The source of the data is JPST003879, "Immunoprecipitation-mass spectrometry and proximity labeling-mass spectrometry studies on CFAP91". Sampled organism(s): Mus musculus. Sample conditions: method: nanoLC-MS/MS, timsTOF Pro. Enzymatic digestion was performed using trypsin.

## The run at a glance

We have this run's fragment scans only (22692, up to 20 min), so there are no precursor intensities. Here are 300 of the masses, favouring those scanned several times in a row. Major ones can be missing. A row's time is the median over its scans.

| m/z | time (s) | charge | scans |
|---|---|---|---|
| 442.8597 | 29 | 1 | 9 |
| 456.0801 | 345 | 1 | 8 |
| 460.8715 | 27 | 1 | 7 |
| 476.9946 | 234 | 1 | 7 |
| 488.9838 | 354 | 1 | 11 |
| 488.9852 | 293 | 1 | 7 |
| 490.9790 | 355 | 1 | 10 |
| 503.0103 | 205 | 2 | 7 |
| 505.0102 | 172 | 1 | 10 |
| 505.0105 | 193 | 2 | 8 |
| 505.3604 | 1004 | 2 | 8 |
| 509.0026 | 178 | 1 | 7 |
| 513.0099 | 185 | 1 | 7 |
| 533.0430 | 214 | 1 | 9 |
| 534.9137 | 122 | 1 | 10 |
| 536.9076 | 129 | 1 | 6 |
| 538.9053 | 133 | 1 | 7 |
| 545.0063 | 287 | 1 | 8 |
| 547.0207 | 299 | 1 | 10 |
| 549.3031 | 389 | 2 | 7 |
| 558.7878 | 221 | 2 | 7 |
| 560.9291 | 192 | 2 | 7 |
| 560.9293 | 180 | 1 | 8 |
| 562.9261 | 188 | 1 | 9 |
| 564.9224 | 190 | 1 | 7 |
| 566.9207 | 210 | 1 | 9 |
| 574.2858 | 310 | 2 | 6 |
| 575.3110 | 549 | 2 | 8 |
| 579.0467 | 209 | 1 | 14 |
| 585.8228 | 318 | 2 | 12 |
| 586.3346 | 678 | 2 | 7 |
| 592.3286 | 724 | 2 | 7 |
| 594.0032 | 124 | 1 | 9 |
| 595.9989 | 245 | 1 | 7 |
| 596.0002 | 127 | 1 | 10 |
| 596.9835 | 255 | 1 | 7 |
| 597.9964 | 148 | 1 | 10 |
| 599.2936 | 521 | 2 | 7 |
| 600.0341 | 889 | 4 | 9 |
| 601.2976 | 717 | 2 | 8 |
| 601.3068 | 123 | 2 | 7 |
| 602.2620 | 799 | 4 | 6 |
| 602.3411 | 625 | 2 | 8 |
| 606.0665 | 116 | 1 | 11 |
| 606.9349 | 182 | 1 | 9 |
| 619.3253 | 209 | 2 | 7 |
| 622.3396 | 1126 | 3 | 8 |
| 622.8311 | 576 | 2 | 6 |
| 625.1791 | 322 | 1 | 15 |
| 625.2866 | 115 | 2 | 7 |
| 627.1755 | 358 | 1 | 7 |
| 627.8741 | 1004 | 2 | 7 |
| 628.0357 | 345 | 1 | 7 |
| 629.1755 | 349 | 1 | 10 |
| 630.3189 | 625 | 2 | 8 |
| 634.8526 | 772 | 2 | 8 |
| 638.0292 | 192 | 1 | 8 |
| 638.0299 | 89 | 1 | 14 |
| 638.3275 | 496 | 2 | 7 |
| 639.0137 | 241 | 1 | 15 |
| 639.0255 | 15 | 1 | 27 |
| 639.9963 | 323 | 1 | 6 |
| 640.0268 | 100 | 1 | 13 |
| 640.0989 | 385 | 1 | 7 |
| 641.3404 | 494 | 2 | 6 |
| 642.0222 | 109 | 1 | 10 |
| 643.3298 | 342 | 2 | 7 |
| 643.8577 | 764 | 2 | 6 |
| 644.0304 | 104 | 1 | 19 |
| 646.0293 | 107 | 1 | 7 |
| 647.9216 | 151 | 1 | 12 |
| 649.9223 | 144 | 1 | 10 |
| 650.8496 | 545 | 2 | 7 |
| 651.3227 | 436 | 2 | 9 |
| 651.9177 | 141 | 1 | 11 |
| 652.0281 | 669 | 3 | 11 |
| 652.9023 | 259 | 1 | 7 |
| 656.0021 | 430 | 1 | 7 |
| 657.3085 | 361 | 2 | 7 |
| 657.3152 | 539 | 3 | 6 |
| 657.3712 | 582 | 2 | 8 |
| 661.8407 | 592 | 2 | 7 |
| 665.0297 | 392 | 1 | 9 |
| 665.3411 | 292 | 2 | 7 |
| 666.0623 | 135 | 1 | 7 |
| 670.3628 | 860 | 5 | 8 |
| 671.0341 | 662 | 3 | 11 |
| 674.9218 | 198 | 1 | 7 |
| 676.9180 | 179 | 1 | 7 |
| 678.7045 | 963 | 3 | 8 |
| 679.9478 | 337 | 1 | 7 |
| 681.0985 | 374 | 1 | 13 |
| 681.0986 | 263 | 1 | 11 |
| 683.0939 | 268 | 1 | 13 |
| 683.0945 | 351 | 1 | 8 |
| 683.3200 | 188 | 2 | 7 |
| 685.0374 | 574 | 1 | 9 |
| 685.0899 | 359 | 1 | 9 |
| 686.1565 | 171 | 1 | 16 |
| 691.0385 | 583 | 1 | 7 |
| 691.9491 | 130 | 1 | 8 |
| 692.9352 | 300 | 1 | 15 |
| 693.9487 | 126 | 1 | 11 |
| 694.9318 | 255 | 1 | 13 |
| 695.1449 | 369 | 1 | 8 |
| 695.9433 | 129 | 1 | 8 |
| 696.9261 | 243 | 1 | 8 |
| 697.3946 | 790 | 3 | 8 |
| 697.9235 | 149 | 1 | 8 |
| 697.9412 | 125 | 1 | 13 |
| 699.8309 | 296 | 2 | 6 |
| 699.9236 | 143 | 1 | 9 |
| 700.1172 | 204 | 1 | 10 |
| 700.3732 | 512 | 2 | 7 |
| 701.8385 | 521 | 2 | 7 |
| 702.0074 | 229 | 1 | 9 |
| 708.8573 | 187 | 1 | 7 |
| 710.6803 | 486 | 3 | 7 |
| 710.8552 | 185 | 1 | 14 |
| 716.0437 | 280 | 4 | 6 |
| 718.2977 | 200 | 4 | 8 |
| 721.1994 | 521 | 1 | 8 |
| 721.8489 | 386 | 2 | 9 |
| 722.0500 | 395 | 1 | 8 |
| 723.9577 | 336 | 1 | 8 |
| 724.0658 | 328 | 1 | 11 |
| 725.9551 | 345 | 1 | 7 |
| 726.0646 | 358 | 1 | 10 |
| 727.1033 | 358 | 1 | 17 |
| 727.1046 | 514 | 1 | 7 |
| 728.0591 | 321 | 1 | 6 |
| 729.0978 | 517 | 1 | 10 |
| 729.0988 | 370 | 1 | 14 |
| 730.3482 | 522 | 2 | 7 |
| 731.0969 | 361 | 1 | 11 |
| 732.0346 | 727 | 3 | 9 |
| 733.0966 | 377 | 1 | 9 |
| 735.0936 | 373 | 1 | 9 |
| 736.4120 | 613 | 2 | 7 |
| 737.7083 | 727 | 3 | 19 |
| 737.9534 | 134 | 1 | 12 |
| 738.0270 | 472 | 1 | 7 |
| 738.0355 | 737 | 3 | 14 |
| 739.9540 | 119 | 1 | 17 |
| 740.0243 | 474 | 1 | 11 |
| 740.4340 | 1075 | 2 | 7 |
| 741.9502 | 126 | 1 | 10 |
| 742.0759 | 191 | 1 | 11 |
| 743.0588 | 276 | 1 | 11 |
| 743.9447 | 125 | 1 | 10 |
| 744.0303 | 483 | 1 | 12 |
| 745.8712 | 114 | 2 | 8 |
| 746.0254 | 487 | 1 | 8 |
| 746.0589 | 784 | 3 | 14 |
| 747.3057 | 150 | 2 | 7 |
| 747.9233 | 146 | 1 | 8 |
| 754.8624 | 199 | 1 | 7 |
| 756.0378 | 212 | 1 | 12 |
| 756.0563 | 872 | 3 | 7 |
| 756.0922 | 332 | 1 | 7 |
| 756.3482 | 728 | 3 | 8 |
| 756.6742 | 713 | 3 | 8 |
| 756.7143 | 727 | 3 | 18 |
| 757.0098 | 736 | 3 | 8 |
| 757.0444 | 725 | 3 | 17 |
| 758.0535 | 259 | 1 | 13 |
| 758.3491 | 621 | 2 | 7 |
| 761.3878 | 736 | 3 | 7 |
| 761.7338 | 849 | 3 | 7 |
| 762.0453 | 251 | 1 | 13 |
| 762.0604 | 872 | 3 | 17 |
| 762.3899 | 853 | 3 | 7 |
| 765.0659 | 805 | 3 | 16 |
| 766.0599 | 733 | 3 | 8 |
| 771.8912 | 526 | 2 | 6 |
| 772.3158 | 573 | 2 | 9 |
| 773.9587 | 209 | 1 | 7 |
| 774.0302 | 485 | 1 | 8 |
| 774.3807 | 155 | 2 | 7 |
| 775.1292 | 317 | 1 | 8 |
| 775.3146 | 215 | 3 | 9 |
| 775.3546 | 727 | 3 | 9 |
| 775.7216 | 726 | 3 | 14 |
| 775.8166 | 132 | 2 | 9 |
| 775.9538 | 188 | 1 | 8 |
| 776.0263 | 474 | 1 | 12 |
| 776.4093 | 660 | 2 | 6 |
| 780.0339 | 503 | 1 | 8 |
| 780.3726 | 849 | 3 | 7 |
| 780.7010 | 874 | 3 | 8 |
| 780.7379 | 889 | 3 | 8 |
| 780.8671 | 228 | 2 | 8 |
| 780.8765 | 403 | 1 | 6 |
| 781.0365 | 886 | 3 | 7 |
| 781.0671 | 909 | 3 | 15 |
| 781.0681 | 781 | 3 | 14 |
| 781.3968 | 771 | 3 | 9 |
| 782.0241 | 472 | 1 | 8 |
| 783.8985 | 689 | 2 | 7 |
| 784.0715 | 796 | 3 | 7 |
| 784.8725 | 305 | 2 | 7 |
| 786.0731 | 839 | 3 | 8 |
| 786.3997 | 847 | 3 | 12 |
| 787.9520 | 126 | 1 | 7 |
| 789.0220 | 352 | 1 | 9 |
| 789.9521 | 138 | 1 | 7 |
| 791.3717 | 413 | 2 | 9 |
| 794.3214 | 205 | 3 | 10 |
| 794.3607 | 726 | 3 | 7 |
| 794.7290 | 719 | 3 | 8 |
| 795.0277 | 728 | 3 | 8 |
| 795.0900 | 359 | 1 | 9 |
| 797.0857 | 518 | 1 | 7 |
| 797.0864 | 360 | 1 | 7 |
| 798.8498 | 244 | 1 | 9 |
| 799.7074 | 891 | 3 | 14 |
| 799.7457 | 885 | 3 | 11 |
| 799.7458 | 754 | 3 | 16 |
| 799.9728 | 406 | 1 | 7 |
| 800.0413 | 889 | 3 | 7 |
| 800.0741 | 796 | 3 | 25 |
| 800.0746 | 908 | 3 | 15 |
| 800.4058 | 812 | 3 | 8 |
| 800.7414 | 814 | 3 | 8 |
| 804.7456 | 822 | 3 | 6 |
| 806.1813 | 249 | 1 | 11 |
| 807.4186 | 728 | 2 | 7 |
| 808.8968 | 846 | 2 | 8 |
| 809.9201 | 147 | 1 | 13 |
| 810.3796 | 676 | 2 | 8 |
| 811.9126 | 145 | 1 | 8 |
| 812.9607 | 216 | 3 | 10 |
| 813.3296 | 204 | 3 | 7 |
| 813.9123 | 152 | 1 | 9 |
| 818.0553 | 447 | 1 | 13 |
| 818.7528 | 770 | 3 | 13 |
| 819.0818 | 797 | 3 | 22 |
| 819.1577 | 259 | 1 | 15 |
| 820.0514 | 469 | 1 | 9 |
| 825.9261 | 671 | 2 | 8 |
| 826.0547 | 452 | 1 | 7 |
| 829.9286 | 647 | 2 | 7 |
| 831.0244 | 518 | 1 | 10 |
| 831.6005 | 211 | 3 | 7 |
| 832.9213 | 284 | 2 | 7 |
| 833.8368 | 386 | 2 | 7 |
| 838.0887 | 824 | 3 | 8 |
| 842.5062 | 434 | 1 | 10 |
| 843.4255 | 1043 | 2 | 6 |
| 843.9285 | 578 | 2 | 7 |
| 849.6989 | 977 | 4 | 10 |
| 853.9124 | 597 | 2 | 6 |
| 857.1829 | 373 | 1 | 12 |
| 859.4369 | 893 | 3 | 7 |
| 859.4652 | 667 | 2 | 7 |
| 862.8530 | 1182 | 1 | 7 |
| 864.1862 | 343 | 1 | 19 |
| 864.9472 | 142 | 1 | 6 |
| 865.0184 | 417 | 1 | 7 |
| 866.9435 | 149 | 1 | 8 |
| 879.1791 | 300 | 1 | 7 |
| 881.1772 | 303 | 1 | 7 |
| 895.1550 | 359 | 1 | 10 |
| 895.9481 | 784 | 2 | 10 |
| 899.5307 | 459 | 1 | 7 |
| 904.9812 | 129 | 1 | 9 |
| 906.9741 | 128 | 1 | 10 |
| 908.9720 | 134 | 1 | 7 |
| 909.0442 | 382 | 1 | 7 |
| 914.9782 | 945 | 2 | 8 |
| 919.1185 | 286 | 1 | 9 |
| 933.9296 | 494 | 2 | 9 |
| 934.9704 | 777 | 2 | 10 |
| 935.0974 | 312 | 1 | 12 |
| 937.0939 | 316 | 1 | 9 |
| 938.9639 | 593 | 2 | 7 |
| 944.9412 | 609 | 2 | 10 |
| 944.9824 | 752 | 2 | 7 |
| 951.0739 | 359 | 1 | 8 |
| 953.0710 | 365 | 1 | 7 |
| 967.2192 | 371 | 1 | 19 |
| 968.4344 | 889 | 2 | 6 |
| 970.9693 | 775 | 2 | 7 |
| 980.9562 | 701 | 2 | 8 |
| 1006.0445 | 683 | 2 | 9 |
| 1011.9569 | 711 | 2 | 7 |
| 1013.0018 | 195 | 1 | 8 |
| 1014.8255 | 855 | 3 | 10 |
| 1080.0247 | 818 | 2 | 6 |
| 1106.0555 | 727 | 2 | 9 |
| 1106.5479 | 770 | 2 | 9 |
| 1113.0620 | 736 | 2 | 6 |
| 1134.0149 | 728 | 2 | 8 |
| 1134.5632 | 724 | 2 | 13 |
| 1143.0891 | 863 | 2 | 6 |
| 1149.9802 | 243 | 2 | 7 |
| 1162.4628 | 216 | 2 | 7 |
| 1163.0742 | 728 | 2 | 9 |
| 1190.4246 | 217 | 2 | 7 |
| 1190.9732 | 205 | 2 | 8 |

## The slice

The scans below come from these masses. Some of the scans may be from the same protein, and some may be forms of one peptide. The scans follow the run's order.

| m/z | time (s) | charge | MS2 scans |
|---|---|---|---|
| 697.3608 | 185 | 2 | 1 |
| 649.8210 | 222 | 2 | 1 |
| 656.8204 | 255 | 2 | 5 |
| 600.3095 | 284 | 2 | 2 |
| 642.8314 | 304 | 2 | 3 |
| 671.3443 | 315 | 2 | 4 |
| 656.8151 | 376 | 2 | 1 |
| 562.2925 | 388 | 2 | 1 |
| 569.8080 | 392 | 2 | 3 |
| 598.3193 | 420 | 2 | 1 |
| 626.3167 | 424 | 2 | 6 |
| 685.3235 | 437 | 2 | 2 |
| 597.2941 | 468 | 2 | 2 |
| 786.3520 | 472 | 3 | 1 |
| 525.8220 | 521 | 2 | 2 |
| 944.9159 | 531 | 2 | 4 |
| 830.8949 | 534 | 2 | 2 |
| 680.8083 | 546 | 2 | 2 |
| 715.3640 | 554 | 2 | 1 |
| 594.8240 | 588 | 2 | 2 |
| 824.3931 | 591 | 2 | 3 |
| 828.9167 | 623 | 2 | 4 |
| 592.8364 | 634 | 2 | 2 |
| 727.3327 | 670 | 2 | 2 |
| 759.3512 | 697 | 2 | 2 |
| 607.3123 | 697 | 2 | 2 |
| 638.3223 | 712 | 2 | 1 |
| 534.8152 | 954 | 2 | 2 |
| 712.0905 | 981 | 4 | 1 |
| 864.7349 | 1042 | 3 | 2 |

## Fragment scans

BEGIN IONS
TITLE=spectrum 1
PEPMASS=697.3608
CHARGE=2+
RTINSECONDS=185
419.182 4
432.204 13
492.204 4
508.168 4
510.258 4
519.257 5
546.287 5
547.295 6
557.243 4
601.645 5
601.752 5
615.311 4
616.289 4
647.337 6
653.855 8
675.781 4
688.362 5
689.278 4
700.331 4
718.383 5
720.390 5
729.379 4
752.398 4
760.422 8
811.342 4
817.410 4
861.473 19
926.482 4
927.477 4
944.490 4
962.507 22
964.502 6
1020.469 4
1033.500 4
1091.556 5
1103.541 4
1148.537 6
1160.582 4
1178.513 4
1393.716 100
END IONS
Peak annotations: y5 = 546.287; y6 = 647.337; y7 = 760.422; y8 = 861.473; y9 = 962.507; y10 = 1091.556; y12²⁺ = 653.855; b4 = 432.204; b10 = 1020.469; b11 = 1148.537; y9-H2O = 944.490; y11-H2O = 1160.582; b6-H2O = 616.289; b7-H2O = 729.379; b12-H2O²⁺ = 615.311; precursor-H2O²⁺ = 688.362; precursor = 1393.716
Sequences that fit: {"SKSETTITGDQVK": "secure"}
Protein: Adenylate kinase 9 (Ak9, G3UYQ4)

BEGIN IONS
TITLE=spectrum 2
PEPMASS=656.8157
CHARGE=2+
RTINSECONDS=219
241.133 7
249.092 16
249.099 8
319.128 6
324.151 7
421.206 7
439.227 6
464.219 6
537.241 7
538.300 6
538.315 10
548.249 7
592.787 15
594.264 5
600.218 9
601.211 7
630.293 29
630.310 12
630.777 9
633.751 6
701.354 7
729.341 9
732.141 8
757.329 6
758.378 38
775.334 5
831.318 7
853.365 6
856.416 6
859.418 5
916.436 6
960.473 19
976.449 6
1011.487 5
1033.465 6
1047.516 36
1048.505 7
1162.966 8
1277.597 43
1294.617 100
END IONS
Peak annotations: y3 = 439.227; y4 = 538.300; y5 = 701.354; y6 = 758.378; y7 = 859.418; y8 = 960.473; y9 = 1047.516; y10²⁺ = 592.787; b7 = 775.334; y7-H2O²⁺ = 421.206; b2-NH3 = 249.099; b5-H2O = 537.241; b6-H2O = 594.264; b7-H2O = 757.329
Sequences that fit: {"QHSTTGYVYTR": "secure"}
Protein: Adenylate kinase 9 (Ak9, G3UYQ4)

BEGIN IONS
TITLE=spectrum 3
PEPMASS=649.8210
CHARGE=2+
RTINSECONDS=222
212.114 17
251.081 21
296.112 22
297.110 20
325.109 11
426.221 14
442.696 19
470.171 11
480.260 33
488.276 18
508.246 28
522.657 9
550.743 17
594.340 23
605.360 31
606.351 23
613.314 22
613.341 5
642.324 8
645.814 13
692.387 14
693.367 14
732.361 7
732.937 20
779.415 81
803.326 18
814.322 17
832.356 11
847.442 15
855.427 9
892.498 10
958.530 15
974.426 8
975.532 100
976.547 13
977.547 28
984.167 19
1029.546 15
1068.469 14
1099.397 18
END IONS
Peak annotations: y5 = 605.360; y6 = 692.387; y7 = 779.415; y9 = 975.532; y9²⁺ = 488.276; b9²⁺ = 508.246; y9-NH3 = 958.530; a2 = 296.112
Sequences that fit: {"C(cam)YPVSSHLAHK": "secure"}
Protein: Adenylate kinase 9 (Ak9, G3UYQ4)

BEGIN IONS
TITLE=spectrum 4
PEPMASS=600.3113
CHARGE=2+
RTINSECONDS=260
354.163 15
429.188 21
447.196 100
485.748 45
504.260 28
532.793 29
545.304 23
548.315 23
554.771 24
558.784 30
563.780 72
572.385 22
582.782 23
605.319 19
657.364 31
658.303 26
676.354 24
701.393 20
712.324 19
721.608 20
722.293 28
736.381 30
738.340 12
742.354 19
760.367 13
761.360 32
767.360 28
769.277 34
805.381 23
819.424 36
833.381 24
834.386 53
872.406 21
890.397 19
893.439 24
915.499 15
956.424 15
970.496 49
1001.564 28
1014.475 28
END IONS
Peak annotations: none made
Sequences that fit: unknown

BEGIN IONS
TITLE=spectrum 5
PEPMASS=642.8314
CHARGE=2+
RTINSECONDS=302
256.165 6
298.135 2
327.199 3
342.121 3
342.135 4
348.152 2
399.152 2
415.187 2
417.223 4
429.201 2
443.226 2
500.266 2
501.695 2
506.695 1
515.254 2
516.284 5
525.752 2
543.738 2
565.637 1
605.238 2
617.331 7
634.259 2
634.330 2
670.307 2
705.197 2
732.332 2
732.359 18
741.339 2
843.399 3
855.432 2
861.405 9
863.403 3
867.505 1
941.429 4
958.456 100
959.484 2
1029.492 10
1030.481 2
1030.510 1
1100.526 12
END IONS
Peak annotations: y3 = 417.223; y4 = 516.284; y5 = 617.331; y6 = 732.359; y7 = 861.405; y8 = 958.456; y9 = 1029.492; y9²⁺ = 515.254; y10 = 1100.526; b3 = 256.165; b4 = 327.199; y7-H2O = 843.399; y8-NH3 = 941.429; internal TVQN = 443.226
Sequences that fit: {"LAAAPEDTVQNR": "secure"}
Protein: WD repeat-containing protein 62 (Wdr62, Q3U3T8)

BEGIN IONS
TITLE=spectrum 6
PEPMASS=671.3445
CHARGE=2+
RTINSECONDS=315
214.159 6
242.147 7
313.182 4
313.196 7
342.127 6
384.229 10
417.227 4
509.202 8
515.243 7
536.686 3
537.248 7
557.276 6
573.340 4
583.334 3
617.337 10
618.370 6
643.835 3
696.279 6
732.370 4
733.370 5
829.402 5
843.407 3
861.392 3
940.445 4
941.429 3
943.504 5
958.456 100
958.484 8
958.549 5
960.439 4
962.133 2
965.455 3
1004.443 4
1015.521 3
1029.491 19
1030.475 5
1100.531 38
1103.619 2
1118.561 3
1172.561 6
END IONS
Relative to scan 5, this peptide measures about 57.03 Da heavier. The peaks in common include that scan's y3, y5, y6, y7, y8, y9, y9²⁺ and y10. Shifted by that mass: scan 5's b3 to 313.182, b4 to 384.229.
Peak annotations: y3 = 417.227; y5 = 617.337; y6 = 732.370; y7 = 861.392; y8 = 958.456; y9 = 1029.491; y9²⁺ = 515.243; y10 = 1100.531; b2 = 242.147; b3 = 313.182; b4 = 384.229; y7-H2O = 843.407; y8-H2O = 940.445; y8-NH3 = 941.429; a2 = 214.159; internal PED = 342.127
Sequences that fit: {"(cam)-LAAAPEDTVQNR": "favoured"}
Protein: WD repeat-containing protein 62 (Wdr62, Q3U3T8), if the peptide is right

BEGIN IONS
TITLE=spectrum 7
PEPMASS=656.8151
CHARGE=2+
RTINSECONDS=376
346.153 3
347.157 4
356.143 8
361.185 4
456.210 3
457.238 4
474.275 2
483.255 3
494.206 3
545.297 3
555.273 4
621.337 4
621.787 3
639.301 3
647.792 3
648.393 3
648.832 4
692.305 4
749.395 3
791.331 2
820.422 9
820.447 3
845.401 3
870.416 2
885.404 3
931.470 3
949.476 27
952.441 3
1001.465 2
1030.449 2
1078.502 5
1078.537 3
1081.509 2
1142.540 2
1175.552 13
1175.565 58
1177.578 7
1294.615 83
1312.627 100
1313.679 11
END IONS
Peak annotations: y3 = 361.185; y4 = 474.275; y5 = 621.337; y6 = 749.395; y7 = 820.422; y8 = 949.476; y9 = 1078.502; y10 = 1175.565; b6 = 692.305; b8 = 952.441; y4-NH3 = 457.238; y8-H2O = 931.470; b3-H2O = 346.153; precursor = 1312.627; internal PEE = 356.143
Sequences that fit: {"HPEEAQFLGER": "secure"}
Protein: Adenylate kinase 9 (Ak9, G3UYQ4)

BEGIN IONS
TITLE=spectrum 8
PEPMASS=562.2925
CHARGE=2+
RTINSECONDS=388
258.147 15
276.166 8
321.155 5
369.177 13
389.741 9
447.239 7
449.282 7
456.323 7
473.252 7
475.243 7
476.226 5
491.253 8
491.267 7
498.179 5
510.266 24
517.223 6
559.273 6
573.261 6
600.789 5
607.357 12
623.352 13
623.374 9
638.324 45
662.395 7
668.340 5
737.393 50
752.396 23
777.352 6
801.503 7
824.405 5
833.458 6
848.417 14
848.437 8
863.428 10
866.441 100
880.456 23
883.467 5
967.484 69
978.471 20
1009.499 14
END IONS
Peak annotations: y2 = 276.166; y4 = 491.253; y5 = 638.324; y6 = 737.393; y7 = 866.441; y8 = 967.484; b2 = 258.147; b7 = 848.417; y4-H2O = 473.252; y8-H2O²⁺ = 475.243; b3-H2O = 369.177
Sequences that fit: {"(cam)-VTEVFSQTR": "favoured"}
Protein: Piwi-like protein 1 (Piwil1, Q9JMB7), if the peptide is right

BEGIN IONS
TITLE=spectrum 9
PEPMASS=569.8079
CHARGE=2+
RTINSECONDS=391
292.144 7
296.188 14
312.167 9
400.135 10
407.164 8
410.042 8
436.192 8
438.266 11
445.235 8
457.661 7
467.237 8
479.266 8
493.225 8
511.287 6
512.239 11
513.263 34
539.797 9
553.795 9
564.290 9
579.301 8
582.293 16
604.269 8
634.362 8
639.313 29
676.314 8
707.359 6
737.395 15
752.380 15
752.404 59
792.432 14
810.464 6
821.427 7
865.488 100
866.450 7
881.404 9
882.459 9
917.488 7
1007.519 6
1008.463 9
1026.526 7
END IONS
Peak annotations: y6 = 582.293; y8 = 752.404; y9 = 865.488; y10²⁺ = 513.263; y5-H2O = 467.237; y6-H2O = 564.290; internal PHGSG = 436.192
Sequences that fit: {"IC(cam)LLGPHGSGK": "secure"}
Protein: Adenylate kinase 9 (Ak9, G3UYQ4)

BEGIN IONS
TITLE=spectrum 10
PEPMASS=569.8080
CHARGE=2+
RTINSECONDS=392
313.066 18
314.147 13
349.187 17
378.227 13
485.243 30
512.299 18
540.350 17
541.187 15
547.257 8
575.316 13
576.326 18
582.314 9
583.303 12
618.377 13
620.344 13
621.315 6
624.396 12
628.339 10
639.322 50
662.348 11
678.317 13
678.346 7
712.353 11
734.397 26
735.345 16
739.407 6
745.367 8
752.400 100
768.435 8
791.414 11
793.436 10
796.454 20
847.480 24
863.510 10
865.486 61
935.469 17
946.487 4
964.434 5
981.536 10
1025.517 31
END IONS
Peak annotations: y5 = 485.243; y7 = 639.322; y8 = 752.400; y9 = 865.486; y10 = 1025.517; b7 = 791.414; b9 = 935.469; y7-H2O = 621.315; y8-H2O = 734.397; y9-H2O = 847.480
Sequences that fit: {"IC(cam)LLGPHGSGK": "secure"}
Protein: Adenylate kinase 9 (Ak9, G3UYQ4)

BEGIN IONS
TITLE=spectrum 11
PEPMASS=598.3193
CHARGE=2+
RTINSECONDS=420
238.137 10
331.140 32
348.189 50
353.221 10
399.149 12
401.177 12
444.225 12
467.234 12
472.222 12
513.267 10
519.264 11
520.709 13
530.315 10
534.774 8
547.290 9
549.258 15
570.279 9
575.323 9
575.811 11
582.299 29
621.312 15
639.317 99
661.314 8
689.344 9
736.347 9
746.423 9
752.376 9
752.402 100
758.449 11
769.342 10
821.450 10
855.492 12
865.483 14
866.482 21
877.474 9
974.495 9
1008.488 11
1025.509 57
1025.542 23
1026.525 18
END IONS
Compared with scan 10, the neutral mass is about 57.02 Da heavier. Recurring here: scan 10's y7, y8, y9 and y10.
Peak annotations: y4 = 348.189; y6 = 582.299; y7 = 639.317; y8 = 752.402; y9 = 865.483; y10 = 1025.509; y10²⁺ = 513.267; b2 = 331.140; b3 = 444.225; y5-H2O = 467.234; y7-H2O = 621.312; y10-NH3 = 1008.488; b9-H2O = 974.495
Sequences that fit: {"(cam)-IC(cam)LLGPHGSGK": "probable"}
Protein: Adenylate kinase 9 (Ak9, G3UYQ4)

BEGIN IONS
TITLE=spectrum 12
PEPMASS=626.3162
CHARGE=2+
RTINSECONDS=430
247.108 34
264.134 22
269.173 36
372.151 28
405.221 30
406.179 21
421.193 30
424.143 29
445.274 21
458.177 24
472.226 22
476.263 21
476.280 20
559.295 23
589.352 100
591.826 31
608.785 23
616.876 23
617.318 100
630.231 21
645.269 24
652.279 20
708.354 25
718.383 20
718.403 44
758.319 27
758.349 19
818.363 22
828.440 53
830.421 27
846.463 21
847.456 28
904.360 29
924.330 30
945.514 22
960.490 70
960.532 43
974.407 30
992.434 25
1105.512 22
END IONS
Peak annotations: y4 = 476.263; y5 = 589.352; y6 = 718.403; y7 = 846.463; y8 = 960.490; b3 = 406.179; b8 = 992.434; b9 = 1105.512; y7-H2O = 828.440; b5-H2O = 645.269; b6-H2O = 758.349; b8-H2O = 974.407; a2 = 264.134; precursor-H2O²⁺ = 617.318; internal NQE = 372.151
Sequences that fit: {"QYNQEITDLK": "secure"}
Protein: Piwi-like protein 1 (Piwil1, Q9JMB7)

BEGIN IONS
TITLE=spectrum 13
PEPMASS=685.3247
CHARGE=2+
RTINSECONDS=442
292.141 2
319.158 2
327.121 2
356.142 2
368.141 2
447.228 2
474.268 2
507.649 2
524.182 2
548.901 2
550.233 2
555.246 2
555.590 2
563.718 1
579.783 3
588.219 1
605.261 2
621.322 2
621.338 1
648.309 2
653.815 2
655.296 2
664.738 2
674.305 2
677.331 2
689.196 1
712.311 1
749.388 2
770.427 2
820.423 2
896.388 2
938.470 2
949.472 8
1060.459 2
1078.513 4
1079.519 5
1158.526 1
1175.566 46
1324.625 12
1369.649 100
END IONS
Against scan 7, the neutral mass is about 57.02 Da heavier. The peaks in common include that scan's y4, y5, y6, y7, y8, y9 and y10.
Peak annotations: y4 = 474.268; y5 = 621.338; y6 = 749.388; y7 = 820.423; y8 = 949.472; y9 = 1078.513; y10 = 1175.566; b2 = 292.141; b4 = 550.233; b7 = 896.388; y10-NH3 = 1158.526; y10-NH3²⁺ = 579.783; precursor = 1369.649; internal PEE = 356.142; y9 isotope = 1079.519
Sequences that fit: {"(cam)-HPEEAQFLGER": "favoured", "H(cam)PEEAQFLGER": "outside chance"}
Protein: Adenylate kinase 9 (Ak9, G3UYQ4)

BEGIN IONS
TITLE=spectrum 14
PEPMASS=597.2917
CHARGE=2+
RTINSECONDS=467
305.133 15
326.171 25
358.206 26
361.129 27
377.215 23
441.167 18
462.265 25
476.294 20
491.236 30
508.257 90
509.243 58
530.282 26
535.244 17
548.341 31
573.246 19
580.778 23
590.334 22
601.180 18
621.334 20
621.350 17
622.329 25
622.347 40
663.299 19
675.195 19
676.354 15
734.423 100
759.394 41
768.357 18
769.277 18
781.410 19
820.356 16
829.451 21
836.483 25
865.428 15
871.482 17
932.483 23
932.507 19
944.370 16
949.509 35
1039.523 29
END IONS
Peak annotations: y3 = 377.215; y4 = 508.257; y5 = 621.334; y6 = 734.423; y8 = 949.509; b5 = 573.246; y4-NH3 = 491.236; y8-NH3 = 932.483
Sequences that fit: {"EDNTLIMTTR": "secure"}
Protein: BBSome complex member BBS1 (Bbs1, Q3V3N7)

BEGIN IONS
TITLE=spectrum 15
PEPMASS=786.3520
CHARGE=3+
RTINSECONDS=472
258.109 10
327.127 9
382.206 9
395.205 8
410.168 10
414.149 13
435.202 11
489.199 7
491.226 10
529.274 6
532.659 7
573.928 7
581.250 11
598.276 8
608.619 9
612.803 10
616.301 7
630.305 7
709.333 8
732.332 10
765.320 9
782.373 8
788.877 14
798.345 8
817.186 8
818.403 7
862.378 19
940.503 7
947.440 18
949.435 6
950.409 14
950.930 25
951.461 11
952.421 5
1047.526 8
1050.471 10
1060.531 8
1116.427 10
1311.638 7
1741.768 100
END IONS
Peak annotations: y5 = 529.274; y8 = 818.403; y9 = 947.440; y10 = 1060.531; y16 = 1741.768; y18²⁺ = 950.409; y20²⁺ = 1050.471; b2 = 258.109; b6 = 616.301; y16-H2O²⁺ = 862.378; b3-H2O = 327.127; b6-H2O = 598.276; b8-H2O = 782.373
Sequences that fit: {"EQSISAPSSC(cam)SYLESTTSSHAK": "probable"}
Protein: WD repeat-containing protein 62 (Wdr62, Q3U3T8)

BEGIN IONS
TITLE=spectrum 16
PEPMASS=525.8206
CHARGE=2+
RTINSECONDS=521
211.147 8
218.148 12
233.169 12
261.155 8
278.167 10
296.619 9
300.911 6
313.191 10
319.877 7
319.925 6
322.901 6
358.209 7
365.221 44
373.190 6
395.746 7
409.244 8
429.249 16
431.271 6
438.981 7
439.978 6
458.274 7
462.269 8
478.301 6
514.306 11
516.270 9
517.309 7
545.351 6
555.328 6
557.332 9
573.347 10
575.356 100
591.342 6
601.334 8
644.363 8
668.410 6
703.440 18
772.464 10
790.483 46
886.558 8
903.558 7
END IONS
Peak annotations: y2 = 218.148; y3 = 365.221; y4 = 478.301; y5 = 575.356; y6 = 703.440; y7 = 790.483; y7²⁺ = 395.746; y8 = 903.558; b2 = 261.155; b5 = 573.347; y7-H2O = 772.464; b4-H2O = 458.274; b5-H2O = 555.328; b5-H2O²⁺ = 278.167; b6-H2O = 668.410; a2 = 233.169; precursor-NH3²⁺ = 517.309; internal PIFA = 429.249
Sequences that fit: {"FLSKPIFAK": "secure"}
Protein: Glutathione S-transferase Mu 2 (Gstm2, P15626)

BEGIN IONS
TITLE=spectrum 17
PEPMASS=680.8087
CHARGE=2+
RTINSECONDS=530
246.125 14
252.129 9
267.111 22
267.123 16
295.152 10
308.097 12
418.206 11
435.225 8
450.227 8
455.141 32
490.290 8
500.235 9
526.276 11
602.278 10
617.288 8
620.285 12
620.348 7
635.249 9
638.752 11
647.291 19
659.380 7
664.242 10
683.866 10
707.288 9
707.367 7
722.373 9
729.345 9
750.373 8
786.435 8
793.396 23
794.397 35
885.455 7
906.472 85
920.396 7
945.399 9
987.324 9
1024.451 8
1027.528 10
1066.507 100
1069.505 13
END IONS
Peak annotations: y4 = 490.290; y7 = 793.396; y8 = 906.472; y9 = 1066.507; b3 = 455.141
Sequences that fit: {"MYC(cam)LSSEETLK": "probable"}
Protein: Adenylate kinase 9 (Ak9, G3UYQ4)

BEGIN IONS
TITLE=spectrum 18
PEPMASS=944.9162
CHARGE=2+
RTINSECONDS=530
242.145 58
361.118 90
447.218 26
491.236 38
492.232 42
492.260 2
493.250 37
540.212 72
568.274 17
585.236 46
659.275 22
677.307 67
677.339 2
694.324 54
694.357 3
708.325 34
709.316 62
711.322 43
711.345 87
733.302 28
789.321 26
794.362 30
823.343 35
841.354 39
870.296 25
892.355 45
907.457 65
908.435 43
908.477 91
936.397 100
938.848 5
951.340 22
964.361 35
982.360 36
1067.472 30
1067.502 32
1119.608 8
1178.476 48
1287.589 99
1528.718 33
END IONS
Peak annotations: y4 = 447.218; y6 = 711.322; y8 = 907.457; y9 = 1067.472; y11 = 1287.589; y12²⁺ = 708.325; y13 = 1528.718; b3 = 361.118; b6 = 659.275; b8 = 982.360; b10 = 1178.476; b5-NH3 = 585.236; b8-H2O = 964.361; precursor-NH3²⁺ = 936.397
Sequences that fit: {"C(cam)AELQGYC(cam)PVTYQDGK": "secure"}
Protein: Adenylate kinase 9 (Ak9, G3UYQ4)

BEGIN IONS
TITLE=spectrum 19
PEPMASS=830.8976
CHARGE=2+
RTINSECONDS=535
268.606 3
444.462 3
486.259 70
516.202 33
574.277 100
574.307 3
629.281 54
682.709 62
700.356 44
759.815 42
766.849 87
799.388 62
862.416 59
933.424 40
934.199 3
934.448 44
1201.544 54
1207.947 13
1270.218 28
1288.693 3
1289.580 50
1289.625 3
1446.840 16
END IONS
Peak annotations: y8 = 862.416; y11²⁺ = 574.277; b6 = 629.281; b8 = 799.388
Sequences that fit: {"LLGDDDVADSSAFHAK": "probable"}
Protein: WD repeat-containing protein 62 (Wdr62, Q3U3T8)

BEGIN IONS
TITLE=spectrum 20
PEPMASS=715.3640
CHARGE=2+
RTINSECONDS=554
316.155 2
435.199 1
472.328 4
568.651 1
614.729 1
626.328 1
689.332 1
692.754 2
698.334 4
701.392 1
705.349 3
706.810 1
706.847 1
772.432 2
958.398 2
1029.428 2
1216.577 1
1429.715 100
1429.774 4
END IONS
Peak annotations: y4 = 472.328; y6 = 701.392; y7 = 772.432; y10 = 1216.577; b7 = 958.398; b8 = 1029.428; precursor-NH3²⁺ = 706.847; precursor = 1429.715
Sequences that fit: {"(cam)-REEWANDALLR": "outside chance"}
Protein: Ecto-ADP-ribosyltransferase 3 (Art3, Q8R2G4), if the peptide is right

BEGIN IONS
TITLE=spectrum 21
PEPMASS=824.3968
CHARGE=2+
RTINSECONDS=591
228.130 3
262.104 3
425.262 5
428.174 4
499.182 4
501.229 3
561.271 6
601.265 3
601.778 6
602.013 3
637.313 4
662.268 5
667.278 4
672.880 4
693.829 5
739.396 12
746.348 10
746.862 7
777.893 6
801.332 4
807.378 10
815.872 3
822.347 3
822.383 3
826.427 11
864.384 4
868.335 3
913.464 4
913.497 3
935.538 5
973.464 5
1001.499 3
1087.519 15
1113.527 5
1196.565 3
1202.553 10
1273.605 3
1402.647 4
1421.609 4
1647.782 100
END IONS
Peak annotations: y3 = 425.262; y5 = 739.396; y6 = 826.427; y7 = 913.464; y9 = 1087.519; y10 = 1202.553; y10²⁺ = 601.778; y11 = 1273.605; y13²⁺ = 746.348; b6 = 561.271; b9 = 822.347; y12-H2O = 1402.647; precursor-NH3²⁺ = 815.872; precursor = 1647.782; internal SSS = 262.104
Sequences that fit: {"GVAFADSSSSWQLHR": "secure"}
Protein: Steroid 17-alpha-hydroxylase/17,20 lyase (Cyp17a1, P27786)

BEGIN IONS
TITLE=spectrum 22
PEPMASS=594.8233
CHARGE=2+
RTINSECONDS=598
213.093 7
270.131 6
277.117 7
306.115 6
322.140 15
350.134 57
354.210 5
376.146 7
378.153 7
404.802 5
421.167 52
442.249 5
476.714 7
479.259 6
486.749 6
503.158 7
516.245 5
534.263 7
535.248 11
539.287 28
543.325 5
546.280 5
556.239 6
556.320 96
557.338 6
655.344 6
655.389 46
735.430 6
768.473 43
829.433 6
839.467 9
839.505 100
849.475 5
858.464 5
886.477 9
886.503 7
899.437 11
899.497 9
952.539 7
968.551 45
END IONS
Peak annotations: y5 = 556.320; y6 = 655.389; y7 = 768.473; y8 = 839.505; y9 = 968.551; b2 = 350.134; b3 = 421.167; y5-NH3 = 539.287; b4-H2O = 516.245; a2 = 322.140
Sequences that fit: {"(cam)-YEALVPGNIR": "probable"}
Protein: Adenylate kinase 9 (Ak9, G3UYQ4)

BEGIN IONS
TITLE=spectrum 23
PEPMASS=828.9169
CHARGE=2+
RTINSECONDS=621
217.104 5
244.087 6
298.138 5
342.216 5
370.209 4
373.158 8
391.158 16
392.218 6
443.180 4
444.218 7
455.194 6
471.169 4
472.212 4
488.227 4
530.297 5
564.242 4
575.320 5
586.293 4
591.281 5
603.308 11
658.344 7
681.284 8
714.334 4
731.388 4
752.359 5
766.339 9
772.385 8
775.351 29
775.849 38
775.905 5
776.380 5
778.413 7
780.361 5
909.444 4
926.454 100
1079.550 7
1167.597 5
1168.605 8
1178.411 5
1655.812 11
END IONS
Peak annotations: y6 = 658.344; y7 = 772.385; y9 = 926.454; y11 = 1167.597; b3 = 391.158; b5 = 603.308; y9-NH3 = 909.444; b4-H2O = 472.212; b5-NH3 = 586.293; b6-NH3 = 714.334; a5 = 575.320
Sequences that fit: {"ENFVLQPGNPDEAVK": "probable"}
Protein: Adenylate kinase 9 (Ak9, G3UYQ4)

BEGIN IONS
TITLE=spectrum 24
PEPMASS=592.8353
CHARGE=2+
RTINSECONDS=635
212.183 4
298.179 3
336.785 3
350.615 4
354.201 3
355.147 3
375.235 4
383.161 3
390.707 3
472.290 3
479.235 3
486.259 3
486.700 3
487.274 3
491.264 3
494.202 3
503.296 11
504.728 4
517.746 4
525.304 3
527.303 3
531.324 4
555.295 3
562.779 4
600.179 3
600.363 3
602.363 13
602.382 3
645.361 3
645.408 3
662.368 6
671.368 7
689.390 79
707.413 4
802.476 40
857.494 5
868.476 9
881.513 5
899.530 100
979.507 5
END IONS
Peak annotations: y3 = 375.235; y4 = 503.296; y5 = 602.363; y6 = 689.390; y7 = 802.476; y8 = 899.530; y8-H2O = 881.513; internal PLS = 298.179; internal PLSVQ = 525.304
Sequences that fit: {"ADVPLSVQSLR": "secure"}
Protein: BBSome complex member BBS1 (Bbs1, Q3V3N7)

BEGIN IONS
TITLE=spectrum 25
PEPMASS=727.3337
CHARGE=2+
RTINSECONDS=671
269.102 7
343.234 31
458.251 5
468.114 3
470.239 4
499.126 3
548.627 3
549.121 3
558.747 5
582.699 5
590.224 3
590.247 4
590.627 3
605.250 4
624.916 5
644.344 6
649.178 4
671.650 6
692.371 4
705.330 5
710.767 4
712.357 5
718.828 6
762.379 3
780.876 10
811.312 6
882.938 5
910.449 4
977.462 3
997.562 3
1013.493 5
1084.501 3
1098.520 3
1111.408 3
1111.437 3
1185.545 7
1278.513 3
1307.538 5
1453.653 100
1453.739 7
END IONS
Peak annotations: y3 = 343.234; y5 = 644.344; y9 = 1098.520; y10 = 1185.545; b2 = 269.102; b5 = 590.247; b9 = 1111.437; b11 = 1307.538; precursor-NH3²⁺ = 718.828; precursor = 1453.653
Sequences that fit: {"HMSSFGYWDPVK": "secure"}
Protein: Adenylate kinase 9 (Ak9, G3UYQ4)

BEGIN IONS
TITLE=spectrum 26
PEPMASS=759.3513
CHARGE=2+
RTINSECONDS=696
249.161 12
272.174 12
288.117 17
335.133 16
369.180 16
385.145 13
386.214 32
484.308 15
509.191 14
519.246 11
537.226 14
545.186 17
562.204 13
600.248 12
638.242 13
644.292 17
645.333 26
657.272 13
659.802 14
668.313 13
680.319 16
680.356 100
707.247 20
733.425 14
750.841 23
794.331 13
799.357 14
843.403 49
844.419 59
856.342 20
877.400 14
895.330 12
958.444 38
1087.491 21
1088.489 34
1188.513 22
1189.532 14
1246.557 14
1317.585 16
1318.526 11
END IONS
Peak annotations: y2 = 272.174; y3 = 386.214; y5 = 680.356; y6 = 843.403; y7 = 958.444; y8 = 1087.491; y9 = 1188.513; y10 = 1317.585; b6-H2O = 657.272; precursor-NH3²⁺ = 750.841; internal TEDY = 509.191
Sequences that fit: {"ISETEDYFFNPR": "secure"}
Protein: WD repeat-containing protein 62 (Wdr62, Q3U3T8)

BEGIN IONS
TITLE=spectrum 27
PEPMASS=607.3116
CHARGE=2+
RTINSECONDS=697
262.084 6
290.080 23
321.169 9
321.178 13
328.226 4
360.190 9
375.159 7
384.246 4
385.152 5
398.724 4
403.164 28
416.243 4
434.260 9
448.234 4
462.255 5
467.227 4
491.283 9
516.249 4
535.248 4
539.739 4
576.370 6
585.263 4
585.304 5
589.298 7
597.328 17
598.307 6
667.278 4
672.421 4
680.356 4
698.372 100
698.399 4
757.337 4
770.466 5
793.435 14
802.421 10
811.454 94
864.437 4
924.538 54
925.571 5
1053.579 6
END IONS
Peak annotations: y3 = 321.178; y4 = 434.260; y5 = 597.328; y6 = 698.372; y7 = 811.454; y8 = 924.538; y9 = 1053.579; b2 = 290.080; b3 = 403.164; b4 = 516.249; y6-H2O = 680.356; b3-H2O = 385.152; a2 = 262.084; precursor-H2O²⁺ = 598.307; internal LIT = 328.226; internal LITY = 491.283
Sequences that fit: {"C(cam)ELITYLSSK": "secure"}
Protein: Adenylate kinase 9 (Ak9, G3UYQ4)

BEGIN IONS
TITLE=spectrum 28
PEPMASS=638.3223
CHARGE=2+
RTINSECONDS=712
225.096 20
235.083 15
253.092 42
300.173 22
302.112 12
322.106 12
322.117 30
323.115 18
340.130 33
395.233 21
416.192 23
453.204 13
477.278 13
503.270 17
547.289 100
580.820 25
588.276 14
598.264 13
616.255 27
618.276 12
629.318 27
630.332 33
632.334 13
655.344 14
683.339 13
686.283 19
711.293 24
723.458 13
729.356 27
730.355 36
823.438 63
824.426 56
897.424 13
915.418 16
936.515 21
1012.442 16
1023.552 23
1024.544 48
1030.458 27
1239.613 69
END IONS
Peak annotations: y4 = 547.289; y6 = 823.438; y7 = 936.515; y8 = 1023.552; y9²⁺ = 580.820; b2 = 253.092; b3 = 340.130; b4 = 453.204; b6 = 729.356; b7 = 915.418; b8 = 1030.458; y8-H2O²⁺ = 503.270; b2-H2O = 235.083; b3-H2O = 322.117; b5-H2O = 598.264; b7-H2O = 897.424; b8-H2O = 1012.442; a2 = 225.096; precursor-H2O²⁺ = 629.318; internal IW = 300.173; internal WD = 302.112
Sequences that fit: {"DHSIYIWDVK": "secure"}
Protein: WD repeat-containing protein 62 (Wdr62, Q3U3T8)

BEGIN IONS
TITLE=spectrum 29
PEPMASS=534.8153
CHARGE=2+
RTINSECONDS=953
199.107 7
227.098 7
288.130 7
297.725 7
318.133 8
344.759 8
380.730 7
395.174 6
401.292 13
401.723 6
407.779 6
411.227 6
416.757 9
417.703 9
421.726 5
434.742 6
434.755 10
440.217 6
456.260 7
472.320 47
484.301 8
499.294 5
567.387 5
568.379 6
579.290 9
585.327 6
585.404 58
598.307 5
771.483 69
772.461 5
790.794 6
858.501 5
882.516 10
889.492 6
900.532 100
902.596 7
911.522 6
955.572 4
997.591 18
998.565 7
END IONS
Peak annotations: y3 = 401.292; y4 = 472.320; y5 = 585.404; y6 = 771.483; y7 = 900.532; y8 = 997.591; y8²⁺ = 499.294; y5-NH3 = 568.379; y7-H2O = 882.516; b5-H2O = 579.290
Sequences that fit: {"APEWLALIR": "secure"}
Protein: Immunoglobulin heavy variable 7-4 (Ighv7-4, A0A0A6YXL5)

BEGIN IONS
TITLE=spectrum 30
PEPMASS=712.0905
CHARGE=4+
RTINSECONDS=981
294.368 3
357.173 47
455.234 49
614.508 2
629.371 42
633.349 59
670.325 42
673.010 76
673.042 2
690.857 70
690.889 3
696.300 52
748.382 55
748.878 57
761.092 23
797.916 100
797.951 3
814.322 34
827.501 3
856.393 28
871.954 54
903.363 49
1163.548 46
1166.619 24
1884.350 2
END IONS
Peak annotations: y5 = 629.371; y10 = 1166.619; y11²⁺ = 633.349; y12²⁺ = 690.857; y13²⁺ = 748.382; y14²⁺ = 797.916; b7-NH3 = 814.322; internal EVQ = 357.173; y13²⁺ isotope = 748.878
Sequences that fit: {"DDPEVQFSWFVDDVEVHTAQTKPR": "probable"}
Protein: HC protein (HC, A0A0C6E3V3)

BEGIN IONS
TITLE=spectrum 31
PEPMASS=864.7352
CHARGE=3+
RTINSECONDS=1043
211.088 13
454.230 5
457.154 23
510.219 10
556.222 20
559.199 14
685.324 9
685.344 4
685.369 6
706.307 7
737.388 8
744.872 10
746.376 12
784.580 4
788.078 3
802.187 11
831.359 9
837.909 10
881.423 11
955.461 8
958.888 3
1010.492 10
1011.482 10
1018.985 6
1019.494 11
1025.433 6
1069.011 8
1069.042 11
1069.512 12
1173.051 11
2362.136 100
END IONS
Peak annotations: y6 = 685.369; y13²⁺ = 744.872; y14²⁺ = 837.909; y15²⁺ = 881.423; y17²⁺ = 1018.985; y20 = 2362.136; b4 = 457.154; b5 = 556.222; b7 = 831.359; y17-NH3²⁺ = 1010.492; y20-NH3²⁺ = 1173.051; internal PEVQ = 454.230; y17²⁺ isotope = 1019.494
Sequences that fit: {"DDPEVQFSWFVDDVEVHTAQTK": "probable"}
Protein: HC protein (HC, A0A0C6E3V3)

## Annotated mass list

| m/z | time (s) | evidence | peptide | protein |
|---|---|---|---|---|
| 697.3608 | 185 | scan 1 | SKSETTITGDQVK | Ak9 |
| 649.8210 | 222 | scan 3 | C(cam)YPVSSHLAHK | Ak9 |
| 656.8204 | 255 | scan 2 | QHSTTGYVYTR | Ak9 |
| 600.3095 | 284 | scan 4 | unknown | - |
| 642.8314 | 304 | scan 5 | LAAAPEDTVQNR | Wdr62 |
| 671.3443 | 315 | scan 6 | (cam)-LAAAPEDTVQNR (uncertain) | Wdr62, if the peptide is right |
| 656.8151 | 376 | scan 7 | HPEEAQFLGER | Ak9 |
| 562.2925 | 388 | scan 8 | (cam)-VTEVFSQTR (uncertain) | Piwil1, if the peptide is right |
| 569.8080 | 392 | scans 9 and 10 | IC(cam)LLGPHGSGK | Ak9 |
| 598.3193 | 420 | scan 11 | (cam)-IC(cam)LLGPHGSGK | Ak9 |
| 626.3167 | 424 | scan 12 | QYNQEITDLK | Piwil1 |
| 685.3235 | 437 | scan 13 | (cam)-HPEEAQFLGER (site uncertain) | Ak9 |
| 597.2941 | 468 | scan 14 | EDNTLIMTTR | Bbs1 |
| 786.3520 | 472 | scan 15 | EQSISAPSSC(cam)SYLESTTSSHAK | Wdr62 |
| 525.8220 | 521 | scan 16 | FLSKPIFAK | Gstm2 |
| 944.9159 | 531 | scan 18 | C(cam)AELQGYC(cam)PVTYQDGK | Ak9 |
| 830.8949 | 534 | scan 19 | LLGDDDVADSSAFHAK | Wdr62 |
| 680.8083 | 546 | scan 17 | MYC(cam)LSSEETLK | Ak9 |
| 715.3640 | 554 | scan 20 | (cam)-REEWANDALLR (only a guess) | Art3, if the peptide is right |
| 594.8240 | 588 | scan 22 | (cam)-YEALVPGNIR | Ak9 |
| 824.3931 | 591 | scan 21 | GVAFADSSSSWQLHR | Cyp17a1 |
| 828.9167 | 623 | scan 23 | ENFVLQPGNPDEAVK | Ak9 |
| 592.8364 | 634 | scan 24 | ADVPLSVQSLR | Bbs1 |
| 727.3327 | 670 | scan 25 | HMSSFGYWDPVK | Ak9 |
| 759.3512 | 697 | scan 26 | ISETEDYFFNPR | Wdr62 |
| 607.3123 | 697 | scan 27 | C(cam)ELITYLSSK | Ak9 |
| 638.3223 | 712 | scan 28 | DHSIYIWDVK | Wdr62 |
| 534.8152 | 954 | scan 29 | APEWLALIR | Ighv7-4 |
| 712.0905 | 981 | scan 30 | DDPEVQFSWFVDDVEVHTAQTKPR | HC protein (A0A0C6E3V3) |
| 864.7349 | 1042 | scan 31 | DDPEVQFSWFVDDVEVHTAQTK | HC protein (A0A0C6E3V3) |

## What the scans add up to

- Scans 1, 2, 3, 7, 9, 10, 11, 13, 17, 18, 22, 23, 25 and 27: 11 peptides of Adenylate kinase 9 (Ak9, G3UYQ4). These scans cover residues 164-174, 364-374, 516-528, 926-940, 978-988, 1113-1123, 1309-1319, 1327-1338, 1705-1720, 1723-1732 and 1852-1861 of its 1894 residues.
- Scans 5, 15, 19, 26 and 28: 5 peptides of WD repeat-containing protein 62 (Wdr62, Q3U3T8). These scans cover residues 48-59, 380-389, 840-855, 1104-1115 and 1207-1228 of its 1523 residues. Scan 6 may belong here too.
- Scans 14 and 24: 2 peptides of BBSome complex member BBS1 (Bbs1, Q3V3N7). These scans cover residues 163-173 and 384-393 of its 593 residues.
- Scans 30 and 31: 2 peptides of HC protein (HC, A0A0C6E3V3). These scans cover residues 285-308 of its 463 residues.